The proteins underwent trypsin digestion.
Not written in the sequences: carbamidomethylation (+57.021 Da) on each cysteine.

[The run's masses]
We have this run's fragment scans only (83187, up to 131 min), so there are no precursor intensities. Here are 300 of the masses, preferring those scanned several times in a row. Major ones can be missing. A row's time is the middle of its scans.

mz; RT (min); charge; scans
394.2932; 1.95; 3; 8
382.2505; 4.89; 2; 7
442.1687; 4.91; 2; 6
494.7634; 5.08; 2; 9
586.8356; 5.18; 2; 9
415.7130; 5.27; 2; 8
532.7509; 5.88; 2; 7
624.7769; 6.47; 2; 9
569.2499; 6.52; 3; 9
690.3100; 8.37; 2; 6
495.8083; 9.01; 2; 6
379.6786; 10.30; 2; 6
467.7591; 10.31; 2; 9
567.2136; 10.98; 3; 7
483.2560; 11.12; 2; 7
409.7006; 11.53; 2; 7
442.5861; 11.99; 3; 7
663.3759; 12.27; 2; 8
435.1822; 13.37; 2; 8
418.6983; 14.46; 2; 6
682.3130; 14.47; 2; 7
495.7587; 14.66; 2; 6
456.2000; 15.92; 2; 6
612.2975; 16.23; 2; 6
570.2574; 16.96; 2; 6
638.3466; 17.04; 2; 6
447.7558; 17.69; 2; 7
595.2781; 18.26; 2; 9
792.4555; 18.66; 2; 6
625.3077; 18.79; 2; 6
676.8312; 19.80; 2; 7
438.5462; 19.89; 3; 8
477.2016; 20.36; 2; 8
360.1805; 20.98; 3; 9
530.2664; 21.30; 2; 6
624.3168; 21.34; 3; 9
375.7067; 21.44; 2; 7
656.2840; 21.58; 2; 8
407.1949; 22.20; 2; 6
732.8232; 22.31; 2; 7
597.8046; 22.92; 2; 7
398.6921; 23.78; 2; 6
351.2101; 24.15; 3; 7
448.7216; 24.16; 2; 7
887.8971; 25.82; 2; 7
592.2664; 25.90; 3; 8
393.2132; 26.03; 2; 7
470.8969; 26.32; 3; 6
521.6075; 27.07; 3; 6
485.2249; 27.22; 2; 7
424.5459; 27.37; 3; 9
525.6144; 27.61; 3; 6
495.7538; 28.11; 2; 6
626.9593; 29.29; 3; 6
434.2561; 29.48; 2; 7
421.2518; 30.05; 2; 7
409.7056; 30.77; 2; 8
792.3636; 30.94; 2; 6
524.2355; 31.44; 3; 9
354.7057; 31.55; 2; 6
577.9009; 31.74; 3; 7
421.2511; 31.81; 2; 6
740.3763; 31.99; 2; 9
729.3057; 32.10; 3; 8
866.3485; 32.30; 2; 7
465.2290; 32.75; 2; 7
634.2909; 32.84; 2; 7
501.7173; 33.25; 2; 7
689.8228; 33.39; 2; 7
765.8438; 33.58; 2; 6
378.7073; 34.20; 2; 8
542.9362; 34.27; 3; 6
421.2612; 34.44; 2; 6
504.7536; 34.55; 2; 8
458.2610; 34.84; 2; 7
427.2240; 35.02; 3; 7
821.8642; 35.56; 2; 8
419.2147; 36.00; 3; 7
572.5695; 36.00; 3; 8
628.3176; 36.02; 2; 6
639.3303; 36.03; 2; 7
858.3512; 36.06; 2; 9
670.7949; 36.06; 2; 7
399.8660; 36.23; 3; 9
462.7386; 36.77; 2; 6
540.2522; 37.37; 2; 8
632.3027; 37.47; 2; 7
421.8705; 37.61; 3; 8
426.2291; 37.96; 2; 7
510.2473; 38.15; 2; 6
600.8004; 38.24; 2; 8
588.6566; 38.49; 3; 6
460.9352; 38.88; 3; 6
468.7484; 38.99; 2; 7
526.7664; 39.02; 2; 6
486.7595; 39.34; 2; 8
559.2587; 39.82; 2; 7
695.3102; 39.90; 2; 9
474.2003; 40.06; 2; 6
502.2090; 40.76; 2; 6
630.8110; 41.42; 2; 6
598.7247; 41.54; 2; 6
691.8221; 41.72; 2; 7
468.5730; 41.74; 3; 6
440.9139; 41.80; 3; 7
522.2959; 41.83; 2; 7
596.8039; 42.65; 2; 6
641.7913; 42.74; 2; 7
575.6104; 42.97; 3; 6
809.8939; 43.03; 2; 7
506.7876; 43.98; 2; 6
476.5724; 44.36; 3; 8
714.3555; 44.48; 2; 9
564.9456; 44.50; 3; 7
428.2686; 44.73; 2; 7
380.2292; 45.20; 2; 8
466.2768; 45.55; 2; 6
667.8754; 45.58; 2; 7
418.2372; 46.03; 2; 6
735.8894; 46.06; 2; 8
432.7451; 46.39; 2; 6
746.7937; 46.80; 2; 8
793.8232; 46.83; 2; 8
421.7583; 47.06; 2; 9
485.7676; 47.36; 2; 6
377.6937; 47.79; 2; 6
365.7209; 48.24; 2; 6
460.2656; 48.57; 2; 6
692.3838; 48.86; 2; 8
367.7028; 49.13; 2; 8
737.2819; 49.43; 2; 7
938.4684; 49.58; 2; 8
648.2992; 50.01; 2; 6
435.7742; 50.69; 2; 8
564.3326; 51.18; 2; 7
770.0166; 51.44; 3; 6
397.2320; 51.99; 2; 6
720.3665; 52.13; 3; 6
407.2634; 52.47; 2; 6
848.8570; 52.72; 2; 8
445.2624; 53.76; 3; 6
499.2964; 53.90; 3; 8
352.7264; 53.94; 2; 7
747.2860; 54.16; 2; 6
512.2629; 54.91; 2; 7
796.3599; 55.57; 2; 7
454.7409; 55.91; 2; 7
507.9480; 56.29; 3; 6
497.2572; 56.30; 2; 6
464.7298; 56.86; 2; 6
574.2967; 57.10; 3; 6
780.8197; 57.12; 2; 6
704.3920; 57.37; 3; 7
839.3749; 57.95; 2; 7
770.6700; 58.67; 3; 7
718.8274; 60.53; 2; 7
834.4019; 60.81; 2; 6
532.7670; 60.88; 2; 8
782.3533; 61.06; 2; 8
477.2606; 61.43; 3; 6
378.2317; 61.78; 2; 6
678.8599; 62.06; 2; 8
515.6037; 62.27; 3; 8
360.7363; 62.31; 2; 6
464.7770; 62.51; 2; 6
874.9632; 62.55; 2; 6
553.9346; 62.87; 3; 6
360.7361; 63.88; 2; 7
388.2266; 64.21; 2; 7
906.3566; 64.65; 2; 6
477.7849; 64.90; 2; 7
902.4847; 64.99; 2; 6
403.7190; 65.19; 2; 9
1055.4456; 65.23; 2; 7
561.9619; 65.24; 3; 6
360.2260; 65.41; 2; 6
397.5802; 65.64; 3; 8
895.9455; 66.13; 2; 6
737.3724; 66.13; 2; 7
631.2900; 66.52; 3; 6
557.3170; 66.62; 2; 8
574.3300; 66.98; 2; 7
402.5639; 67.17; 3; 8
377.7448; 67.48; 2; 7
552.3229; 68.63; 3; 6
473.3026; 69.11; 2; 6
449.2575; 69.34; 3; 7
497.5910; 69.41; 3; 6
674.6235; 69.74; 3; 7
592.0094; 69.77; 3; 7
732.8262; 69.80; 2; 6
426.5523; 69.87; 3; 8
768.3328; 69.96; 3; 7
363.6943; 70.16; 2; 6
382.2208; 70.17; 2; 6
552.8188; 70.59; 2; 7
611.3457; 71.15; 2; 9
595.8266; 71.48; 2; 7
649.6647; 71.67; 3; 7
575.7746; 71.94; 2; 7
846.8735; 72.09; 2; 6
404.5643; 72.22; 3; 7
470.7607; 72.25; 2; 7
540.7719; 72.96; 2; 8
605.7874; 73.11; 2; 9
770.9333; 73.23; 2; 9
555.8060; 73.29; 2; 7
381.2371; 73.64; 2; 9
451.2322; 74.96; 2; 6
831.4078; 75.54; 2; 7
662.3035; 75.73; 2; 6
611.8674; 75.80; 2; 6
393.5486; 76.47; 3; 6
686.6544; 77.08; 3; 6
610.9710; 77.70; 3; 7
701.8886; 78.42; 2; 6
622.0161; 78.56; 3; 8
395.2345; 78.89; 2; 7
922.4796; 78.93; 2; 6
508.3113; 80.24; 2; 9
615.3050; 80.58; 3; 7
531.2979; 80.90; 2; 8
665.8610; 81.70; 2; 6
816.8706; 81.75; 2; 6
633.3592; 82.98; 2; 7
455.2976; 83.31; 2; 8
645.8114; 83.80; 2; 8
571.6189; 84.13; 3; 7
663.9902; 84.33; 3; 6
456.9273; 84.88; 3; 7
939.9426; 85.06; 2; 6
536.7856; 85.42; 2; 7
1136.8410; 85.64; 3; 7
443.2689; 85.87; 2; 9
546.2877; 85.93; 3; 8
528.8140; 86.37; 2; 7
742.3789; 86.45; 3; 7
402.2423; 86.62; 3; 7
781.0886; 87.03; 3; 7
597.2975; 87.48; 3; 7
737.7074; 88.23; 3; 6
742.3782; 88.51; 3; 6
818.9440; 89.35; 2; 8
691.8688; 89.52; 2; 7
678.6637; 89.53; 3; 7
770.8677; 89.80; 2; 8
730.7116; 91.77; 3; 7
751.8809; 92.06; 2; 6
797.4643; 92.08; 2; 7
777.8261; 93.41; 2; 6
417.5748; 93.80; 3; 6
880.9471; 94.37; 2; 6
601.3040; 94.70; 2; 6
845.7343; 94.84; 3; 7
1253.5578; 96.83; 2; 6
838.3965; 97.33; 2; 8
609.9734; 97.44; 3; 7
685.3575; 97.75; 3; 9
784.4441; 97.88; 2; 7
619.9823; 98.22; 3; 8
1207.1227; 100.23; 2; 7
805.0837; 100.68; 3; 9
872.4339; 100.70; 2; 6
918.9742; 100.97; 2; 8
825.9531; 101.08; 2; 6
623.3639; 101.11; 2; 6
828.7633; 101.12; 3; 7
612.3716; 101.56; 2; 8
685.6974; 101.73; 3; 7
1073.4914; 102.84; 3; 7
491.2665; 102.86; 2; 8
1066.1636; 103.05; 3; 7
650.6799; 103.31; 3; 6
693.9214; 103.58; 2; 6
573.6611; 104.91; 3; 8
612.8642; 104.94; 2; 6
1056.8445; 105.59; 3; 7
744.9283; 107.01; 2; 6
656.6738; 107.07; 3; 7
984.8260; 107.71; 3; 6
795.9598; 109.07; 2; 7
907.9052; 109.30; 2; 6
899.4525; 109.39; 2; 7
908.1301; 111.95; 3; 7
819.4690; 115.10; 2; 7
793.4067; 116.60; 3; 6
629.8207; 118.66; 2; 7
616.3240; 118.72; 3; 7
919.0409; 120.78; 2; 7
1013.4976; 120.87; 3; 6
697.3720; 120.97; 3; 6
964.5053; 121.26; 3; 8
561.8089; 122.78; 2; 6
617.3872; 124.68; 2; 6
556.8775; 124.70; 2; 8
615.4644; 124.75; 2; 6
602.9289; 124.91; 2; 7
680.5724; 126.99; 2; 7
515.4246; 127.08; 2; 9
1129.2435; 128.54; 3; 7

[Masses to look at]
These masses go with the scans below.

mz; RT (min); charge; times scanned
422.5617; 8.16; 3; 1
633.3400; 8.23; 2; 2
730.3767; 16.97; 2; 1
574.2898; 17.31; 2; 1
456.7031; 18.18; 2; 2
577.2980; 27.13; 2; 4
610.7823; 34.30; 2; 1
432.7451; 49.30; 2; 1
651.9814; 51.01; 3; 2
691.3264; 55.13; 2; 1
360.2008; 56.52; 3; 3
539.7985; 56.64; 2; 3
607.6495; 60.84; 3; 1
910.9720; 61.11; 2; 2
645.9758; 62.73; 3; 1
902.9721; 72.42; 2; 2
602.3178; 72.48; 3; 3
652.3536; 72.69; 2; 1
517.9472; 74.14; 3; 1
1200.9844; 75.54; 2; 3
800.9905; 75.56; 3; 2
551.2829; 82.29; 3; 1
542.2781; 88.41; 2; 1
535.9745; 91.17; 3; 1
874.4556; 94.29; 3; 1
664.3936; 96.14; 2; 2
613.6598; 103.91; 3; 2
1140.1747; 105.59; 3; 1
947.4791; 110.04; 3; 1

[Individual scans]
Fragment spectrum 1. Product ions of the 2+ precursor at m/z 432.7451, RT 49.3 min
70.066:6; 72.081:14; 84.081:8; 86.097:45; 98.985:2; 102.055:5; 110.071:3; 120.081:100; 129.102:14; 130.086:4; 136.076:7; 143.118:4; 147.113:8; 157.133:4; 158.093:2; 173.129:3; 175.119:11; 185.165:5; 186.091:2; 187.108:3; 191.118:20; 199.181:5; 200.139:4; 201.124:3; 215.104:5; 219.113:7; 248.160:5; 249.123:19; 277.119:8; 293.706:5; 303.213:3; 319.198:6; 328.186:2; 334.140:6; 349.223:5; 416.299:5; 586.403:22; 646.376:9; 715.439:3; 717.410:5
Peak identities:
147.113  y_1 +K
248.160  y_2 +T
319.198  y_3 +A
646.376  y_6 +DVI
717.410  y_7 +A
219.113  b_2 +FA
334.140  b_3 +D
129.102  y_1-H2O
130.086  y_1-NH3
191.118  a_2
187.108  DV-CO internal
215.104  DV internal
328.186  DVI internal
72.081  V immonium
84.081  K-NH3 immonium
86.097  L/I immonium
120.081  F immonium
Interpretation: FADVIATK
Conf.: 0.95

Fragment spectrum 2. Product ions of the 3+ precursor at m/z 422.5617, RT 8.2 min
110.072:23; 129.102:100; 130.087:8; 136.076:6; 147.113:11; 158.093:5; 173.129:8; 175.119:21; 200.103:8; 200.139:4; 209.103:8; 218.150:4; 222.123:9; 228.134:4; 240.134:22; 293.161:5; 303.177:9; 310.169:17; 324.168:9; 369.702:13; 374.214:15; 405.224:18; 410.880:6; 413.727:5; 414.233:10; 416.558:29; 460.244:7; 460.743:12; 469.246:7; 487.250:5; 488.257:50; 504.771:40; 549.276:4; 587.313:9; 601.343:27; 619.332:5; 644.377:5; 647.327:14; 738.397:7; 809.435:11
Peak identities:
175.119  y_1 +R
303.177  y_3 +GA
374.214  y_4 +A
488.257  y_5 +N
601.343  y_6 +I
738.397  y_7 +H
369.702  y_7 2+
809.435  y_8 +A
405.224  y_8 2+
469.246  y_9 2+ +Q
504.771  y_10 2+ +A
158.093  y_1-NH3
460.743  y_9-NH3 2+
240.134  b_2-H2O
647.327  b_6-H2O
324.168  b_6-H2O 2+
416.558  parent-H2O 3+
200.103  AQ internal
200.139  KA internal
209.103  AH internal
228.134  IN internal
110.072  H immonium
Interpretation: EKAQAHINAGAR
Conf.: 0.99

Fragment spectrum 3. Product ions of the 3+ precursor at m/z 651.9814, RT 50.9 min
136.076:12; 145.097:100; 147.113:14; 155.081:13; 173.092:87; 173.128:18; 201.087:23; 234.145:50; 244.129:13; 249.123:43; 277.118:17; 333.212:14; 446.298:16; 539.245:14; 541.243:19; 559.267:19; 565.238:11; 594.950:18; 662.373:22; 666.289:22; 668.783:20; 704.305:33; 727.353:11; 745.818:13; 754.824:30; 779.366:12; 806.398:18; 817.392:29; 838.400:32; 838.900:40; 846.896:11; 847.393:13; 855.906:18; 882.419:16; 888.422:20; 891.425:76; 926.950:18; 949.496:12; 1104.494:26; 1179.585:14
Peak identities:
565.238  y_5
666.289  y_6 +T
779.366  y_7 +L
838.400  y_15 2+
277.118  b_2 +FE
559.267  y_10-H2O 2+
806.398  y_15-CH4SO 2+
249.123  a_2
838.900  y_15 2+ isotope
Interpretation: FEPGEEKEVQLTEM[Oxidation]GGR selected as M+2
Conf.: 0.75
Runners-up: ATAEDLKLEDGDYTADVK, 0.05; something unlisted, 0.20

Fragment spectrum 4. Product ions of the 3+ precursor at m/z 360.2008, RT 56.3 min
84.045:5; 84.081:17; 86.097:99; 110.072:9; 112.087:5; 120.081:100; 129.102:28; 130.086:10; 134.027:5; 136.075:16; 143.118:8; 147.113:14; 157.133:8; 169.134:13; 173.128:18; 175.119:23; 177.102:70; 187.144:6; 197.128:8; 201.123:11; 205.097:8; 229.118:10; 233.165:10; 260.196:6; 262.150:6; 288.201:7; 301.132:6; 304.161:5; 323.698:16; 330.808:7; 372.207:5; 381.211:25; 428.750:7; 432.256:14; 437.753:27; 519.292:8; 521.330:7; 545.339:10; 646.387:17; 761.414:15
Peak identities:
175.119  y_1 +R
304.161  y_2 +E
432.256  y_3 +K
545.339  y_4 +L
646.387  y_5 +T
323.698  y_5 2+
761.414  y_6 +D
381.211  y_6 2+
437.753  y_7 2+ +I
205.097  b_2 +GF
372.207  y_6-H2O 2+
428.750  y_7-H2O 2+
177.102  a_2
201.123  ID-CO internal
229.118  ID internal
84.045  E-H2O immonium
84.081  K-NH3 immonium
86.097  L/I immonium
112.087  R-NH3 immonium
120.081  F immonium
Interpretation: GFIDTLKER
Conf.: 0.99

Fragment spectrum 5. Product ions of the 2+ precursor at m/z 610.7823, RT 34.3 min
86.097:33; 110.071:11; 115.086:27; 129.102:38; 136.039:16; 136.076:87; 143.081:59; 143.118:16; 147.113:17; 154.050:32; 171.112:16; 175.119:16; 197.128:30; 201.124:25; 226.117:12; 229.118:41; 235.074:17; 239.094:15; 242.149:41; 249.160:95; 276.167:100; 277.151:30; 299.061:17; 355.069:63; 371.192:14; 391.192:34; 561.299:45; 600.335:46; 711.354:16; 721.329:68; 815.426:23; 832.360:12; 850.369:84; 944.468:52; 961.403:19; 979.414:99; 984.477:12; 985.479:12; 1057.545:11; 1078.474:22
Peak identities:
175.119  y_1 +R
276.167  y_2 +T
391.192  y_3 +D
561.299  y_5 +GI
721.329  y_6 +C
850.369  y_7 +E
979.414  y_8 +E
1078.474  y_9 +V
143.081  b_2 +AA
242.149  b_3 +V
371.192  b_4 +E
832.360  y_7-H2O
961.403  y_8-H2O
115.086  a_2
143.118  AV-CO internal
171.112  AV internal
201.124  VE-CO internal
229.118  VE internal
86.097  L/I immonium
Interpretation: AAVEECGIDTR
Conf.: 0.99

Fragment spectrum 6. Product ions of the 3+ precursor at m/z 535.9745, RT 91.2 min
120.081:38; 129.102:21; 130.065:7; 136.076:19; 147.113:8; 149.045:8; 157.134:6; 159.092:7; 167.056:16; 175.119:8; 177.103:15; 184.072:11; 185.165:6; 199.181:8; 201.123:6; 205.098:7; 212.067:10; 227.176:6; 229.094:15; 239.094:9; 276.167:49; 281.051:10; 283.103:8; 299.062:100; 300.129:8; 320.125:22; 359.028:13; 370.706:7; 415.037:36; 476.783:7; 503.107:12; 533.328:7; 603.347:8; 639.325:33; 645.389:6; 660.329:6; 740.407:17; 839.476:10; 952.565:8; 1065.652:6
Peak identities:
175.119  y_1 +R
276.167  y_2 +T
603.347  y_5 +VID
740.407  y_6 +H
370.706  y_6 2+
839.476  y_7 +V
952.565  y_8 +L
476.783  y_8 2+
1065.652  y_9 +L
533.328  y_9 2+
229.094  b_2 +NN
300.129  b_3 +A
645.389  y_11-NH3 2+
212.067  b_2-NH3
283.103  b_3-NH3
Interpretation: NNAQLLLVHVIDTR
Conf.: 0.99

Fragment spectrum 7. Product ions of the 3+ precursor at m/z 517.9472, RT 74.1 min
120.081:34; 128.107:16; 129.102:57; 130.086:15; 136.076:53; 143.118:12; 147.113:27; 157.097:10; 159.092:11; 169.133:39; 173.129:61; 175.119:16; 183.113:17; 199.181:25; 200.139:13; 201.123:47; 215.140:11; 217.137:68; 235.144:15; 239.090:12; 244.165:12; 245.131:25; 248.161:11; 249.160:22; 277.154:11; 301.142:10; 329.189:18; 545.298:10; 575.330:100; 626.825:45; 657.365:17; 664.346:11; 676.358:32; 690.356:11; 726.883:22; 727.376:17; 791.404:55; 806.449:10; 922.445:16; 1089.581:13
Peak identities:
147.113  y_1 +K
248.161  y_2 +T
1089.581  y_9
545.298  y_9 2+
626.825  y_10 2+ +Y
676.358  y_11 2+ +V
726.883  y_12 2+ +T
201.123  b_2 +VT
129.102  y_1-H2O
130.086  y_1-NH3
183.113  b_2-H2O
173.129  a_2
136.076  Y immonium
Interpretation: VTVYDEVQKEITK
Conf.: 0.99

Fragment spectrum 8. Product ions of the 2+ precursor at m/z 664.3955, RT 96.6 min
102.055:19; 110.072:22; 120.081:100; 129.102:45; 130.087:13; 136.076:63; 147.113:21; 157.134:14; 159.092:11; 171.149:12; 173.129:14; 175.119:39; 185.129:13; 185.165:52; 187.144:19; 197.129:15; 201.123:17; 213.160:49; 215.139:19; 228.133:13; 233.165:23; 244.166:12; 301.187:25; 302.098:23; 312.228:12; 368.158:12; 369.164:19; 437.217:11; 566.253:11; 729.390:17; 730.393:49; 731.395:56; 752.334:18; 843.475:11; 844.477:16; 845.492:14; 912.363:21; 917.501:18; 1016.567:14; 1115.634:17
Peak identities:
147.113  y_1 +K
917.501  y_9
1016.567  y_10 +V
1115.634  y_11 +V
213.160  b_2 +LV
312.228  b_3 +V
129.102  y_1-H2O
130.087  y_1-NH3
201.123  y_2-NH3
185.165  a_2
102.055  E immonium
Interpretation: LVVVDSLALAEAK
Conf.: 0.90

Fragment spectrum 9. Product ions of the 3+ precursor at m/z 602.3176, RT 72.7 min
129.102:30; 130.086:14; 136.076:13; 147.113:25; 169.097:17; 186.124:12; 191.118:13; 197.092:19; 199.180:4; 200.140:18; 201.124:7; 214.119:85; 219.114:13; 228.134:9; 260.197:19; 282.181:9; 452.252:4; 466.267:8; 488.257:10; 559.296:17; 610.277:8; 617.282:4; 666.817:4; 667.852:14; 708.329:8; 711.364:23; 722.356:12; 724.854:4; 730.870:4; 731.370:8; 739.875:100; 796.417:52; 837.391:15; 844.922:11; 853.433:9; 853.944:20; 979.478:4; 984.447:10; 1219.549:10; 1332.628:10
Peak identities:
147.113  y_1 +K
260.197  y_2 +L
667.852  y_11 2+
711.364  y_12 2+ +S
739.875  y_13 2+ +G
796.417  y_14 2+ +I
853.433  y_15 2+ +N
214.119  b_2 +VN
1332.628  b_12
666.817  b_12 2+
129.102  y_1-H2O
130.086  y_1-NH3
730.870  y_13-H2O 2+
844.922  y_15-NH3 2+
197.092  b_2-NH3
186.124  a_2
200.140  NI-CO internal
228.134  NI internal
731.370  y_13-H2O 2+ isotope
Interpretation: VNIGSSFENRPMNVLK
Conf.: 0.99

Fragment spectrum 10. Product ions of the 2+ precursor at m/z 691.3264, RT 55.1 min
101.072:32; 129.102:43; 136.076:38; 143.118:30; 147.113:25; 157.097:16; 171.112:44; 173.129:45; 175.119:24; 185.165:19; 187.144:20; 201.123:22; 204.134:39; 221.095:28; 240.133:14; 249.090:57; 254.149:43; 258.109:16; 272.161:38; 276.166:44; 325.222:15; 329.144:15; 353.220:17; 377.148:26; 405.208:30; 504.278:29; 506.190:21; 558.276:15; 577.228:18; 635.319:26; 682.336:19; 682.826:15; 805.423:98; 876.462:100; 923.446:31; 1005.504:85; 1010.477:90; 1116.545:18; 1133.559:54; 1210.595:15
Peak identities:
175.119  y_1 +R
276.166  y_2 +T
405.208  y_3 +E
504.278  y_4 +V
635.319  y_5 +M
805.423  y_7 +LG
876.462  y_8 +A
1005.504  y_9 +E
1133.559  y_10 +Q
249.090  b_2 +M[Oxidation]T
377.148  b_3 +Q
506.190  b_4 +E
577.228  b_5 +A
1116.545  y_10-NH3
558.276  y_10-H2O 2+
221.095  a_2
143.118  LG-CO internal
171.112  LG internal
258.109  QE internal
329.144  QEA internal
101.072  Q immonium
Interpretation: M[Oxidation]TQEALGMVETR
Conf.: 0.99

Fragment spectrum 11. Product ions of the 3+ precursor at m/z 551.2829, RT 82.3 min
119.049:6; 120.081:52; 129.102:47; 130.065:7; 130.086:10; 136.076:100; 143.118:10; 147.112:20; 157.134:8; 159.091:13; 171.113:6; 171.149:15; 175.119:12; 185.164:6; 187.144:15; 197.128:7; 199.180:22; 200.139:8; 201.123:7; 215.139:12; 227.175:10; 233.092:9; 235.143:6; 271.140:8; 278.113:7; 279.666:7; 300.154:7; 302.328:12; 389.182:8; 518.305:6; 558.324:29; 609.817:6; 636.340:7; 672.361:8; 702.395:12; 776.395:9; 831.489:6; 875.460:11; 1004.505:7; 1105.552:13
Peak identities:
147.112  y_1 +K
518.305  y_4 +WGK
776.395  y_6 +EE
875.460  y_7 +V
1004.505  y_8 +E
1105.552  y_9 +T
609.817  y_10 2+ +I
278.113  b_2 +YN
129.102  y_1-H2O
130.086  y_1-NH3
271.140  NGV internal
136.076  Y immonium
159.091  W immonium
Interpretation: YNGVITEVEEWGKK
Conf.: 0.99

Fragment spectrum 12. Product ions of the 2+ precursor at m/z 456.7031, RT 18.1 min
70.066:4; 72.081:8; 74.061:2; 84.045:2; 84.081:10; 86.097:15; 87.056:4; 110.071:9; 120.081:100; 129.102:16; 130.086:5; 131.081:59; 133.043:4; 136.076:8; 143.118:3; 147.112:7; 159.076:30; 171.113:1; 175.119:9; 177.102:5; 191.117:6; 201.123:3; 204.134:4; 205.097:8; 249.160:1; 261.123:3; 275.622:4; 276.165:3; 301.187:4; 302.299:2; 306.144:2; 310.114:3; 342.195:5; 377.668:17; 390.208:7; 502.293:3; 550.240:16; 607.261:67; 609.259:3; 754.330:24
Peak identities:
175.119  y_1 +R
276.165  y_2 +T
390.208  y_3 +N
550.240  y_4 +C
275.622  y_4 2+
607.261  y_5 +G
754.330  y_6 +F
377.668  y_6 2+
159.076  b_2 +SA
306.144  b_3 +F
131.081  a_2
177.102  FG-CO internal
205.097  FG internal
74.061  T immonium
87.056  N immonium
120.081  F immonium
133.043  C(cam) immonium
Interpretation: SAFGCNTR
Conf.: 0.99

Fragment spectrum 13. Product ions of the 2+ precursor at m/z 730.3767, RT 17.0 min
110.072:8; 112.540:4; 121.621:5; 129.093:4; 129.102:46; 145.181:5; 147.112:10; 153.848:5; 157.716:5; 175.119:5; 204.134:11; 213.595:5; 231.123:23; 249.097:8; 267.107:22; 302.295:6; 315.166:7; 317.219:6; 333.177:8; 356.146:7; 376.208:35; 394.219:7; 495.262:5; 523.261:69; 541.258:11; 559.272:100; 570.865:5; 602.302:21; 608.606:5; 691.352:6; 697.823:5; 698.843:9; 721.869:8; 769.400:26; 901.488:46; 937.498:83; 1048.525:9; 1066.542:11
Peak identities:
147.112  y_1 +K
204.134  y_2 +G
333.177  y_3 +E
559.272  y_5 +PE
937.498  y_9
1066.542  y_10 +E
602.302  y_11 2+ +H
394.219  b_4
523.261  b_5 +E
691.352  b_7 +PA
901.488  b_9 +PI
129.102  y_1-H2O
315.166  y_3-H2O
541.258  y_5-H2O
1048.525  y_10-H2O
376.208  b_4-H2O
721.869  parent-NH3 2+
249.097  HE-H2O internal
267.107  HE internal
356.146  PEE internal
110.072  H immonium
Interpretation: GAKHEPAPIPEEGK
Conf.: 0.90

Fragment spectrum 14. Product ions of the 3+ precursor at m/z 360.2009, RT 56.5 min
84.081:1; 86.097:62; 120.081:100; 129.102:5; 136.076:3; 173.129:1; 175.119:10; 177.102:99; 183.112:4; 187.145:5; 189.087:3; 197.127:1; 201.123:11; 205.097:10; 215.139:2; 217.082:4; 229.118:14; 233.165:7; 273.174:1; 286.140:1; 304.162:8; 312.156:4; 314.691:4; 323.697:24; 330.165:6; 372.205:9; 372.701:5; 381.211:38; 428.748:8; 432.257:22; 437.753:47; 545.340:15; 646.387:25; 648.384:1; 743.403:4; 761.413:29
Same precursor as scan 4 and at about the same time. The peaks in common include scan 4's y_2, y_3, y_4, y_5, y_5 2+, y_6, y_6 2+ and y_7 2+.
Peak identities:
175.119  y_1 +R
304.162  y_2 +E
432.257  y_3 +K
545.340  y_4 +L
273.174  y_4 2+
646.387  y_5 +T
323.697  y_5 2+
761.413  y_6 +D
381.211  y_6 2+
437.753  y_7 2+ +I
205.097  b_2 +GF
314.691  y_5-H2O 2+
743.403  y_6-H2O
372.205  y_6-H2O 2+
372.701  y_6-NH3 2+
428.748  y_7-H2O 2+
177.102  a_2
187.145  TL-CO internal
189.087  DT-CO internal
197.127  TL-H2O internal
201.123  ID-CO internal
215.139  TL internal
217.082  DT internal
229.118  ID internal
312.156  IDT-H2O internal
330.165  IDT internal
84.081  K-NH3 immonium
86.097  L/I immonium
120.081  F immonium
Interpretation: GFIDTLKER
Conf.: 0.99

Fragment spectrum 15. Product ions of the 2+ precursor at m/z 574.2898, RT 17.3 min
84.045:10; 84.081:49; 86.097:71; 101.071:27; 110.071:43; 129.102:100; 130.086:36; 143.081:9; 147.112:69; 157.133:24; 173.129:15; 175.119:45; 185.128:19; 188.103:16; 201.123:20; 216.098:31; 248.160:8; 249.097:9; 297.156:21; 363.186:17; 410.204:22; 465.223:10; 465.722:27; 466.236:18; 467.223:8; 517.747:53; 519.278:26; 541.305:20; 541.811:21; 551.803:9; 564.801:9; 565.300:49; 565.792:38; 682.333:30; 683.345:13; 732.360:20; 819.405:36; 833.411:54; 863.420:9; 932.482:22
Peak identities:
147.112  y_1 +K
363.186  y_3 +SE
519.278  y_5 +GV
682.333  y_6 +Y
819.405  y_7 +H
410.204  y_7 2+
517.747  y_9 2+ +SQ
201.123  b_2 +LS
466.236  b_4 +QH
129.102  y_1-H2O
130.086  y_1-NH3
465.223  y_8-H2O 2+
465.722  y_8-NH3 2+
173.129  a_2
188.103  SQ-CO internal
216.098  SQ internal
84.045  E-H2O immonium
84.081  K-NH3 immonium
86.097  L/I immonium
101.071  Q immonium
110.071  H immonium
Interpretation: LSQHYGVSEK
Conf.: 0.99

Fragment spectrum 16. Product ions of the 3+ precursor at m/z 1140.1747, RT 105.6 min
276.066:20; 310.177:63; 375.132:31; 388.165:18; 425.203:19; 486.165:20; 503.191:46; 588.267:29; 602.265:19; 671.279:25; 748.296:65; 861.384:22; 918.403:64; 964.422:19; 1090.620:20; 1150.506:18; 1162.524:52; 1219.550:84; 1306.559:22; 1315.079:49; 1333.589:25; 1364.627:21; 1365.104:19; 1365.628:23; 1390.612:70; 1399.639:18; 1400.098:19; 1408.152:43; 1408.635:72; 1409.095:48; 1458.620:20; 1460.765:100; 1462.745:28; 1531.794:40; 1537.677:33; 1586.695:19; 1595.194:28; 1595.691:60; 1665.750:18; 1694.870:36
Peak identities:
310.177  y_2 +YK
425.203  y_3 +D
588.267  y_4 +Y
748.296  y_5 +C
861.384  y_6 +L
918.403  y_7 +G
1162.524  y_9 +PF
1219.550  y_10 +G
1333.589  y_11 +N
1390.612  y_12 +G
1537.677  y_13 +F
1665.750  y_14 +Q
1315.079  y_22 2+
1595.194  y_27 2+
388.165  b_3 +VQC
503.191  b_4 +D
602.265  b_5 +V
1306.559  y_22-NH3 2+
1586.695  y_27-NH3 2+
486.165  b_4-NH3
671.279  b_6-H2O
276.066  CD internal
375.132  CDV internal
1595.691  y_27 2+ isotope
Interpretation: VQCDVSVGFICKNEDQFGNGPFGLCYDYK selected as M+2
Conf.: 0.98

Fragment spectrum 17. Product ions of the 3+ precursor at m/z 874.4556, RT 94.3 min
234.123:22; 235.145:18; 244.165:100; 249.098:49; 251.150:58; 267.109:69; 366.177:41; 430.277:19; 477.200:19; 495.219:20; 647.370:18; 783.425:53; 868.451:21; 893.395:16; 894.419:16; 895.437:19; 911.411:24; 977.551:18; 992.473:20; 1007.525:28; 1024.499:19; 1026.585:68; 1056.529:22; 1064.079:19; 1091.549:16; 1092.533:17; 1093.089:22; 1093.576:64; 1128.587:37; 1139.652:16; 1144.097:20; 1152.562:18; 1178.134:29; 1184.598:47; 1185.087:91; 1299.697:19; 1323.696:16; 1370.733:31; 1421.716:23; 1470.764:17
Peak identities:
244.165  y_2 +PK
1026.585  y_9
1139.652  y_10 +L
1299.697  y_11 +C
1370.733  y_12 +A
1007.525  y_18 2+
1064.079  y_19 2+ +L
1128.587  y_20 2+ +E
1178.134  y_21 2+ +V
267.109  b_2 +EH
366.177  b_3 +V
495.219  b_4 +E
911.411  b_8
1024.499  b_9 +I
1152.562  b_10 +Q
249.098  b_2-H2O
477.200  b_4-H2O
893.395  b_8-H2O
868.451  parent-H2O 3+
Interpretation: EHVELSDTIQVACLPEKDSLLPK
Conf.: 0.99

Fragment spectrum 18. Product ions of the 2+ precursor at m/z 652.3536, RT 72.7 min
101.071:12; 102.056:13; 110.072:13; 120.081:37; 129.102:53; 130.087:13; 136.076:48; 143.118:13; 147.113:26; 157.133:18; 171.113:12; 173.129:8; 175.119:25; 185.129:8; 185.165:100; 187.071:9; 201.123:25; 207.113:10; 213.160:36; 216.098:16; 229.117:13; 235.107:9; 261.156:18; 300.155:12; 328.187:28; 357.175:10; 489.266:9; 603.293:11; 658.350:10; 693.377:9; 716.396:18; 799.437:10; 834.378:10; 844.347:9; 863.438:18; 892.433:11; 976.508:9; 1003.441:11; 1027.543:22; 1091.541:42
Peak identities:
147.113  y_1 +K
261.156  y_2 +N
489.266  y_4 +EV
716.396  y_6 +LN
863.438  y_7 +M[Oxidation]
976.508  y_8 +L
1091.541  y_9 +D
213.160  b_2 +IV
328.187  b_3 +D
129.102  y_1-H2O
130.087  y_1-NH3
799.437  y_7-CH4SO
1027.543  y_9-CH4SO
185.165  a_2
201.123  DL-CO internal
229.117  DL internal
357.175  LNE internal
102.056  E immonium
Interpretation: IVDLM[Oxidation]LNEVNK
Conf.: 0.90

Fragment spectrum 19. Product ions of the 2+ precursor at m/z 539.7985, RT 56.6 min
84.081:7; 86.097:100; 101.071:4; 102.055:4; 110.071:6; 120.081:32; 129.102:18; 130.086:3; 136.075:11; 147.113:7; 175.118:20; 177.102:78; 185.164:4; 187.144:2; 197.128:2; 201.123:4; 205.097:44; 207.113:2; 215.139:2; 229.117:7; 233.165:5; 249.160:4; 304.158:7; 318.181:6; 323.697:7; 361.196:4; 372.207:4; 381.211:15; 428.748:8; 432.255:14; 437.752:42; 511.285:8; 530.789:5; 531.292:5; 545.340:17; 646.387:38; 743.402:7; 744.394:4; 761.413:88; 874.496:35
The same neutral mass as scan 14, in a different charge state and at about the same time. Shared peaks include that scan's y_2, y_3, y_4, y_5, y_5 2+, y_6, y_6 2+ and y_7 2+.
Peak identities:
175.118  y_1 +R
304.158  y_2 +E
432.255  y_3 +K
545.340  y_4 +L
646.387  y_5 +T
323.697  y_5 2+
761.413  y_6 +D
381.211  y_6 2+
874.496  y_7 +I
437.752  y_7 2+
511.285  y_8 2+ +F
205.097  b_2 +GF
318.181  b_3 +I
743.402  y_6-H2O
744.394  y_6-NH3
372.207  y_6-H2O 2+
428.748  y_7-H2O 2+
177.102  a_2
530.789  parent-H2O 2+
187.144  TL-CO internal
197.128  TL-H2O internal
201.123  ID-CO internal
215.139  TL internal
229.117  ID internal
84.081  K-NH3 immonium
86.097  L/I immonium
102.055  E immonium
120.081  F immonium
531.292  parent-H2O 2+ isotope
Interpretation: GFIDTLKER
Conf.: 0.99

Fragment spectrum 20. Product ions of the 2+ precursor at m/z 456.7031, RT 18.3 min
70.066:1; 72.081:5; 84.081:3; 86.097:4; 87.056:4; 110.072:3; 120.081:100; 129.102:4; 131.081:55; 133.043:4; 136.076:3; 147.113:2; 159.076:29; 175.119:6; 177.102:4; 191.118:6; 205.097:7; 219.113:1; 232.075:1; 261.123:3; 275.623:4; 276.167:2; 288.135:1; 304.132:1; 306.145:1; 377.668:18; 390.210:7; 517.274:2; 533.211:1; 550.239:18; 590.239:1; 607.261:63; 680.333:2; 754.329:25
The same precursor as scan 12 and at about the same time. Shared peaks include scan 12's y_1, y_2, y_3, y_4, y_4 2+, y_5, y_6 and y_6 2+.
Peak identities:
175.119  y_1 +R
276.167  y_2 +T
390.210  y_3 +N
550.239  y_4 +C
275.623  y_4 2+
607.261  y_5 +G
304.132  y_5 2+
754.329  y_6 +F
377.668  y_6 2+
159.076  b_2 +SA
306.145  b_3 +F
533.211  y_4-NH3
590.239  y_5-NH3
288.135  b_3-H2O
131.081  a_2
177.102  FG-CO internal
191.118  AF-CO internal
205.097  FG internal
219.113  AF internal
87.056  N immonium
120.081  F immonium
133.043  C(cam) immonium
Interpretation: SAFGCNTR
Conf.: 0.99

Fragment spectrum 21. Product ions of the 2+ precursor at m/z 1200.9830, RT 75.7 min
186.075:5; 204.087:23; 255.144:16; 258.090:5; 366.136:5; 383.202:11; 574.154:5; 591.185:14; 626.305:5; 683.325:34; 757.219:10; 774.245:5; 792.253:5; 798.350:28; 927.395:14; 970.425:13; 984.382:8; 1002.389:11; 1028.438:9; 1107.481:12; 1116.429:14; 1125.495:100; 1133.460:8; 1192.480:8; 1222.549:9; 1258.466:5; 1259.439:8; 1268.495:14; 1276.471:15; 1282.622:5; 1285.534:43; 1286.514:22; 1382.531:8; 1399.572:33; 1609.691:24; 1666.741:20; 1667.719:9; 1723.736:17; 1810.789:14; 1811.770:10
Peak identities:
255.144  y_2 +VH
383.202  y_3 +Q
626.305  y_5 +GW
683.325  y_6 +G
798.350  y_7 +D
927.395  y_8 +E
1028.438  y_9 +T
1125.495  y_10 +P
1285.534  y_11 +C
1399.572  y_12 +N
1609.691  y_14 +PL
1666.741  y_15 +G
1723.736  y_16 +G
1810.789  y_17 +S
591.185  b_6
792.253  b_9 +SGG
1002.389  b_11 +PL
1116.429  b_12 +N
1276.471  b_13 +C
1107.481  y_10-H2O
1268.495  y_11-NH3
1382.531  y_12-NH3
574.154  b_6-NH3
774.245  b_9-H2O
984.382  b_11-H2O
1258.466  b_13-H2O
1259.439  b_13-NH3
1192.480  parent-NH3 2+
258.090  CP internal
Interpretation: SGCNGDSGGPLNCPTEDGGWQVH
Conf.: 0.99

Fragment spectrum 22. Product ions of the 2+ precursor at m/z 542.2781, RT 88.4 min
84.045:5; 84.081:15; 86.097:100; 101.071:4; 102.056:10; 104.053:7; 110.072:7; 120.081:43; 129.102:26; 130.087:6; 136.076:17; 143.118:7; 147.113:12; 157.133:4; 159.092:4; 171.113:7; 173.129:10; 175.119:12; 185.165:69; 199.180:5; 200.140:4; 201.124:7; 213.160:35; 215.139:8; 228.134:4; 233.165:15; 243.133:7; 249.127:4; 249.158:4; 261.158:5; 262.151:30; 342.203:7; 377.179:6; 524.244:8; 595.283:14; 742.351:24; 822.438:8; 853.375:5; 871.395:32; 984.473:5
Peak identities:
175.119  y_1 +R
262.151  y_2 +S
377.179  y_3 +D
524.244  y_4 +F
595.283  y_5 +A
742.351  y_6 +F
871.395  y_7 +E
984.473  y_8 +L
213.160  b_2 +VL
342.203  b_3 +E
185.165  a_2
215.139  LE-CO internal
243.133  LE internal
84.045  E-H2O immonium
86.097  L/I immonium
102.056  E immonium
120.081  F immonium
Interpretation: VLEFAFDSR
Conf.: 0.99

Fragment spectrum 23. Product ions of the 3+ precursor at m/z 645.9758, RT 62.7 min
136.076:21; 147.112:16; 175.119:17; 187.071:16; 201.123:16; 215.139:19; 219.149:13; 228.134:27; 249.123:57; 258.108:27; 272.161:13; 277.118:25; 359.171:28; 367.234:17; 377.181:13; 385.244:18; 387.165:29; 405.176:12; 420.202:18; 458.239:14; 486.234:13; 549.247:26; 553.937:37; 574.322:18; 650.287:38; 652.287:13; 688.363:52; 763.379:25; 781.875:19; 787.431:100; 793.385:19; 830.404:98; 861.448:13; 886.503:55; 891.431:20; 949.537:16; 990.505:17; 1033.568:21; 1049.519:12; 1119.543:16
Peak identities:
175.119  y_1 +R
420.202  y_4 +MGG
549.247  y_5 +E
650.287  y_6 +T
763.379  y_7 +L
891.431  y_8 +Q
990.505  y_9 +V
1119.543  y_10 +E
781.875  y_14 2+
830.404  y_15 2+ +P
553.937  y_15 3+
277.118  b_2 +FE
249.123  a_2
Interpretation: FEPGEEKEVQLTEMGGR
Conf.: 0.99

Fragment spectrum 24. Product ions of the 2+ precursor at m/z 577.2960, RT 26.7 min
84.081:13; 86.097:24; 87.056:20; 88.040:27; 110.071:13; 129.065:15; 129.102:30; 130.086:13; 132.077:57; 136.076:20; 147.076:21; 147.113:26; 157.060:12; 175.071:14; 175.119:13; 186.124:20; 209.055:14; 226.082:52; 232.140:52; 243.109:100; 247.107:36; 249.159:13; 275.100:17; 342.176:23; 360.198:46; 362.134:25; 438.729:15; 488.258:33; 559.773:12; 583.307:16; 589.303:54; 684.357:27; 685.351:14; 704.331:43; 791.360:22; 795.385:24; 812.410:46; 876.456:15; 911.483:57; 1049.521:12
Peak identities:
147.113  y_1 +K
583.307  y_5
684.357  y_6 +T
812.410  y_7 +Q
911.483  y_8 +V
243.109  b_2 +NQ
342.176  b_3 +V
129.102  y_1-H2O
130.086  y_1-NH3
795.385  y_7-NH3
226.082  b_2-NH3
87.056  a_1
84.081  K-NH3 immonium
Interpretation: NQVQTSTTFK
Conf.: 0.99

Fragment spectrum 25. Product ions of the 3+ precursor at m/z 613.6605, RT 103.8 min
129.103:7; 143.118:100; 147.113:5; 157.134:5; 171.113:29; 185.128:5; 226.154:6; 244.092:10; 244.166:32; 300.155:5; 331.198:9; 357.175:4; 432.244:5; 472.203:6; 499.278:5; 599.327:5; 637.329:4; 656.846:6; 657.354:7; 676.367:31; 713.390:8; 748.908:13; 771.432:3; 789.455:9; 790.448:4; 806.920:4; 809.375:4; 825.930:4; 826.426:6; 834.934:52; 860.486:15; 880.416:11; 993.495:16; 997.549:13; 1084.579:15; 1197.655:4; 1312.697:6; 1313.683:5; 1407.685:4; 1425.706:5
Peak identities:
147.113  y_1 +K
244.166  y_2 +P
331.198  y_3 +S
432.244  y_4 +T
676.367  y_6 +PF
789.455  y_7 +L
860.486  y_8 +A
997.549  y_9 +H
499.278  y_9 2+
1084.579  y_10 +S
1197.655  y_11 +L
1312.697  y_12 +D
656.846  y_12 2+
713.390  y_13 2+ +L
748.908  y_14 2+ +A
834.934  y_16 2+ +GD
171.113  b_2 +AV
129.103  y_1-H2O
226.154  y_2-H2O
771.432  y_7-H2O
825.930  y_16-H2O 2+
826.426  y_16-NH3 2+
143.118  a_2
157.134  AL-CO internal
185.128  AL internal
244.092  GDA internal
300.155  DAL internal
357.175  GDAL internal
657.354  y_12 2+ isotope
Interpretation: AVGDALDLSHALPFTSPK
Conf.: 0.99

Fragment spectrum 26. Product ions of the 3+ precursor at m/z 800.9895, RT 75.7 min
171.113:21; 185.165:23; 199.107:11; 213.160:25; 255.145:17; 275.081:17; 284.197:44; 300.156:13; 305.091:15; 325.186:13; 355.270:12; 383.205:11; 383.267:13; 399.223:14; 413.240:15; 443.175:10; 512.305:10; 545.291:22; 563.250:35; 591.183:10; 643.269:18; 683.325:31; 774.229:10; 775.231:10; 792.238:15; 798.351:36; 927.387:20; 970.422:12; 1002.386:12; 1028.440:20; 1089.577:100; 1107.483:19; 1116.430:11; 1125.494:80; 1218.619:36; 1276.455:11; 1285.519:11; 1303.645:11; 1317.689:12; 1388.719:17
Same neutral mass as scan 21, in a different charge state and at about the same time. Recurring here: scan 21's y_2, y_3, y_6, y_7, y_8, y_9, y_10 and y_11.
Peak identities:
255.145  y_2 +VH
383.205  y_3 +Q
683.325  y_6 +GGW
798.351  y_7 +D
927.387  y_8 +E
1028.440  y_9 +T
1125.494  y_10 +P
563.250  y_10 2+
1285.519  y_11 +C
643.269  y_11 2+
305.091  b_3 +SGC
591.183  b_6 +NGD
1002.386  b_11
1116.430  b_12 +N
1276.455  b_13 +C
1107.483  y_10-H2O
775.231  b_9-NH3
171.113  PT-CO internal
199.107  PT internal
275.081  CN internal
325.186  PLN internal
443.175  PTED internal
Interpretation: SGCNGDSGGPLNCPTEDGGWQVH
Conf.: 0.99

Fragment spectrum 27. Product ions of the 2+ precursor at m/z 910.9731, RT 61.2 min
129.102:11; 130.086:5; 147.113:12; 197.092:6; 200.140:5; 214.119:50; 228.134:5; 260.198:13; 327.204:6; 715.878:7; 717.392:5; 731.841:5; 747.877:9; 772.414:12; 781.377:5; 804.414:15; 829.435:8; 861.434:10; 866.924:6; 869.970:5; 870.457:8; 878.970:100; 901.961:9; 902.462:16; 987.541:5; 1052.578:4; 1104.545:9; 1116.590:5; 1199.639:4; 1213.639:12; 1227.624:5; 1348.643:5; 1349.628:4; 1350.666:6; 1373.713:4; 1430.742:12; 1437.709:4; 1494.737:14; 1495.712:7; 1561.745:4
Relative to scan 9, the neutral mass is about 16.00 Da heavier. The peaks in common include that scan's b_2, y_1 and y_2. Shifted by that mass, divided by the ion's charge: that scan's b_12 to 1348.643, y_13 2+ to 747.877, y_14 2+ to 804.414, y_15 2+ to 861.434.
Peak identities:
147.113  y_1 +K
260.198  y_2 +L
717.392  y_6
987.541  y_8 +NR
1116.590  y_9 +E
1437.709  y_12 +SSF
1494.737  y_13 +G
747.877  y_13 2+
804.414  y_14 2+ +I
861.434  y_15 2+ +N
214.119  b_2 +VN
327.204  b_3 +I
1104.545  b_10
1348.643  b_12 +PM[Oxidation]
731.841  b_13 2+ +N
1561.745  b_14 +V
781.377  b_14 2+
129.102  y_1-H2O
130.086  y_1-NH3
1373.713  y_12-CH4SO
1430.742  y_13-CH4SO
715.878  y_13-CH4SO 2+
772.414  y_14-CH4SO 2+
829.435  y_15-CH4SO 2+
197.092  b_2-NH3
878.970  parent-CH4SO 2+
901.961  parent-H2O 2+
902.462  parent-NH3 2+
200.140  NI-CO internal
228.134  NI internal
Interpretation: VNIGSSFENRPM[Oxidation]NVLK
Conf.: 0.99

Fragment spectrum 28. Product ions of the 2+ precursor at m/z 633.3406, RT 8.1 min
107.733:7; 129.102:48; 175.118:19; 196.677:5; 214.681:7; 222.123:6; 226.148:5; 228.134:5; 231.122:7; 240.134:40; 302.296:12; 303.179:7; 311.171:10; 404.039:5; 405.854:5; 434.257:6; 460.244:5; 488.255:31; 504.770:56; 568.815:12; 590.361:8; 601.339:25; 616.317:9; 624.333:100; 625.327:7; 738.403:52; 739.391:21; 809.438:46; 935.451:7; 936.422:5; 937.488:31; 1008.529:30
The same neutral mass as scan 2, in a different charge state and at about the same time. Recurring here: scan 2's y_1, y_3, y_5, y_6, y_7, y_8 and y_10 2+.
Peak identities:
175.118  y_1 +R
303.179  y_3 +GA
488.255  y_5 +NA
601.339  y_6 +I
738.403  y_7 +H
809.438  y_8 +A
937.488  y_9 +Q
1008.529  y_10 +A
504.770  y_10 2+
568.815  y_11 2+ +K
240.134  b_2-H2O
311.171  b_3-H2O
624.333  parent-H2O 2+
228.134  IN internal
Interpretation: EKAQAHINAGAR
Conf.: 0.99

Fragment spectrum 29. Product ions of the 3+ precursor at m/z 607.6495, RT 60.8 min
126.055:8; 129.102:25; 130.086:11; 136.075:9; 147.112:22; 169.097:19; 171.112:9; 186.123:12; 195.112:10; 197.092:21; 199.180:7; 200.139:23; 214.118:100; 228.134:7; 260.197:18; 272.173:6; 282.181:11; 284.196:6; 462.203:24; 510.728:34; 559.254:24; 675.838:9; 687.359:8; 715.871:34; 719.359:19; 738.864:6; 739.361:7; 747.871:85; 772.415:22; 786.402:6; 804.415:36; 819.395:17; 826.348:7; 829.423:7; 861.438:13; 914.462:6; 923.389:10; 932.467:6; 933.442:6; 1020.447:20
The same neutral mass as scan 27, at another charge and at about the same time. Recurring here: that scan's b_2, y_1, y_2, y_13 2+, y_14 2+ and y_15 2+.
Peak identities:
147.112  y_1 +K
260.197  y_2 +L
675.838  y_11 2+
719.359  y_12 2+ +S
747.871  y_13 2+ +G
804.415  y_14 2+ +I
861.438  y_15 2+ +N
214.118  b_2 +VN
129.102  y_1-H2O
130.086  y_1-NH3
687.359  y_12-CH4SO 2+
715.871  y_13-CH4SO 2+
738.864  y_13-H2O 2+
739.361  y_13-NH3 2+
772.415  y_14-CH4SO 2+
197.092  b_2-NH3
186.123  a_2
171.112  IG internal
200.139  NI-CO internal
228.134  NI internal
Interpretation: VNIGSSFENRPM[Oxidation]NVLK
Conf.: 0.90

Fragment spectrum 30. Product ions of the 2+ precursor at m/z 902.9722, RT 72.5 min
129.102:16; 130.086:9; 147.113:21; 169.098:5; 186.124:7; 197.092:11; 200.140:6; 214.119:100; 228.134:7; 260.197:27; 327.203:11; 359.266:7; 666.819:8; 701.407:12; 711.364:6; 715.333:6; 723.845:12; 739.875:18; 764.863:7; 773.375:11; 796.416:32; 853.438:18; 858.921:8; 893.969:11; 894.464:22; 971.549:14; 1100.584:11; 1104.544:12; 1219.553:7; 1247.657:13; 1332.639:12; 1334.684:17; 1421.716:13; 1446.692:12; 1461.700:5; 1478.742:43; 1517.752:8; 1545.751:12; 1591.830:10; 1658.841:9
The same neutral mass as scan 9, at another charge and at about the same time. The peaks in common include scan 9's b_12, b_12 2+, y_1, y_2, y_12 2+, y_13 2+, y_14 2+ and y_15 2+.
Peak identities:
147.113  y_1 +K
260.197  y_2 +L
359.266  y_3 +V
701.407  y_6 +PMN
971.549  y_8 +NR
1100.584  y_9 +E
1247.657  y_10 +F
1334.684  y_11 +S
1421.716  y_12 +S
711.364  y_12 2+
1478.742  y_13 +G
739.875  y_13 2+
1591.830  y_14 +I
796.416  y_14 2+
853.438  y_15 2+ +N
214.119  b_2 +VN
327.203  b_3 +I
1104.544  b_10
1332.639  b_12 +PM
666.819  b_12 2+
1446.692  b_13 +N
723.845  b_13 2+
1545.751  b_14 +V
773.375  b_14 2+
1658.841  b_15 +L
129.102  y_1-H2O
130.086  y_1-NH3
1461.700  y_13-NH3
197.092  b_2-NH3
715.333  b_13-NH3 2+
764.863  b_14-NH3 2+
186.124  a_2
1517.752  a_14
893.969  parent-H2O 2+
894.464  parent-NH3 2+
200.140  NI-CO internal
228.134  NI internal
Interpretation: VNIGSSFENRPMNVLK
Conf.: 0.99

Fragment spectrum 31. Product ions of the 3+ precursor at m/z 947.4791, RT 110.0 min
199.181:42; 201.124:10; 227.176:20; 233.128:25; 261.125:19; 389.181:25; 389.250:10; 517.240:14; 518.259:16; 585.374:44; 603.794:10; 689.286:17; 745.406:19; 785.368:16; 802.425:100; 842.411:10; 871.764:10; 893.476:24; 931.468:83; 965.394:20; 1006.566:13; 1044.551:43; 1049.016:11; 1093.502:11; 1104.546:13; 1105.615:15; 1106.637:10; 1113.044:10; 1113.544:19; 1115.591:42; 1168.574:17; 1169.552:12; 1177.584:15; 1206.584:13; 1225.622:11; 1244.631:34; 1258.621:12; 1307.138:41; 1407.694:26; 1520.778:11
Peak identities:
389.250  y_3 +TIR
585.374  y_5 +PV
745.406  y_6 +C
802.425  y_7 +G
931.468  y_8 +E
1044.551  y_9 +L
1115.591  y_10 +A
1244.631  y_11 +E
1407.694  y_12 +Y
1520.778  y_13 +L
1049.016  y_18 2+
1113.044  y_19 2+ +Q
1258.621  y_21 2+ +YQ
1307.138  y_22 2+ +P
871.764  y_22 3+
227.176  b_2 +IL
1104.546  y_19-NH3 2+
1168.574  y_20-NH3 2+
199.181  a_2
201.124  VT internal
233.128  PY-CO internal
261.125  PY internal
389.181  PYQ internal
517.240  PYQQ internal
689.286  PYQQGD internal
1113.544  y_19 2+ isotope
Interpretation: ILPYQQGDFEKLYEALEGCPVTIR selected as M+1
Conf.: 0.75
Runners-up: ILPYQQ[Deamidated]GDFEKLYEALEGCPVTIR, 0.10; something unlisted, 0.15

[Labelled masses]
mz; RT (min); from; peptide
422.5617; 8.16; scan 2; EKAQAHINAGAR
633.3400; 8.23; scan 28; EKAQAHINAGAR
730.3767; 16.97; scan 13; GAKHEPAPIPEEGK
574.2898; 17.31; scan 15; LSQHYGVSEK
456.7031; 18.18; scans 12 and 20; SAFGCNTR
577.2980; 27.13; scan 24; NQVQTSTTFK
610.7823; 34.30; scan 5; AAVEECGIDTR
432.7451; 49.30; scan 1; FADVIATK
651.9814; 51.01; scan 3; FEPGEEKEVQLTEM[Oxidation]GGR selected as M+2 (uncertain)
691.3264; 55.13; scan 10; M[Oxidation]TQEALGMVETR
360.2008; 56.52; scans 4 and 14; GFIDTLKER
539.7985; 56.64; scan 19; GFIDTLKER
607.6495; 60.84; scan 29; VNIGSSFENRPM[Oxidation]NVLK
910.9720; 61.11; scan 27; VNIGSSFENRPM[Oxidation]NVLK
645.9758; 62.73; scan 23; FEPGEEKEVQLTEMGGR
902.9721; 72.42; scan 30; VNIGSSFENRPMNVLK
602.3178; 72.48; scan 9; VNIGSSFENRPMNVLK
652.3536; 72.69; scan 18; IVDLM[Oxidation]LNEVNK
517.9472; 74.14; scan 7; VTVYDEVQKEITK
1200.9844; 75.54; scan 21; SGCNGDSGGPLNCPTEDGGWQVH
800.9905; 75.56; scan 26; SGCNGDSGGPLNCPTEDGGWQVH
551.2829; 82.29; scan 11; YNGVITEVEEWGKK
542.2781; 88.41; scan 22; VLEFAFDSR
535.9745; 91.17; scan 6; NNAQLLLVHVIDTR
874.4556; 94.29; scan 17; EHVELSDTIQVACLPEKDSLLPK
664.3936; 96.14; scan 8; LVVVDSLALAEAK
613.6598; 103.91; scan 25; AVGDALDLSHALPFTSPK
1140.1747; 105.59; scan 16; VQCDVSVGFICKNEDQFGNGPFGLCYDYK selected as M+2
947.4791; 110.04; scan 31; ILPYQQGDFEKLYEALEGCPVTIR selected as M+1 (uncertain)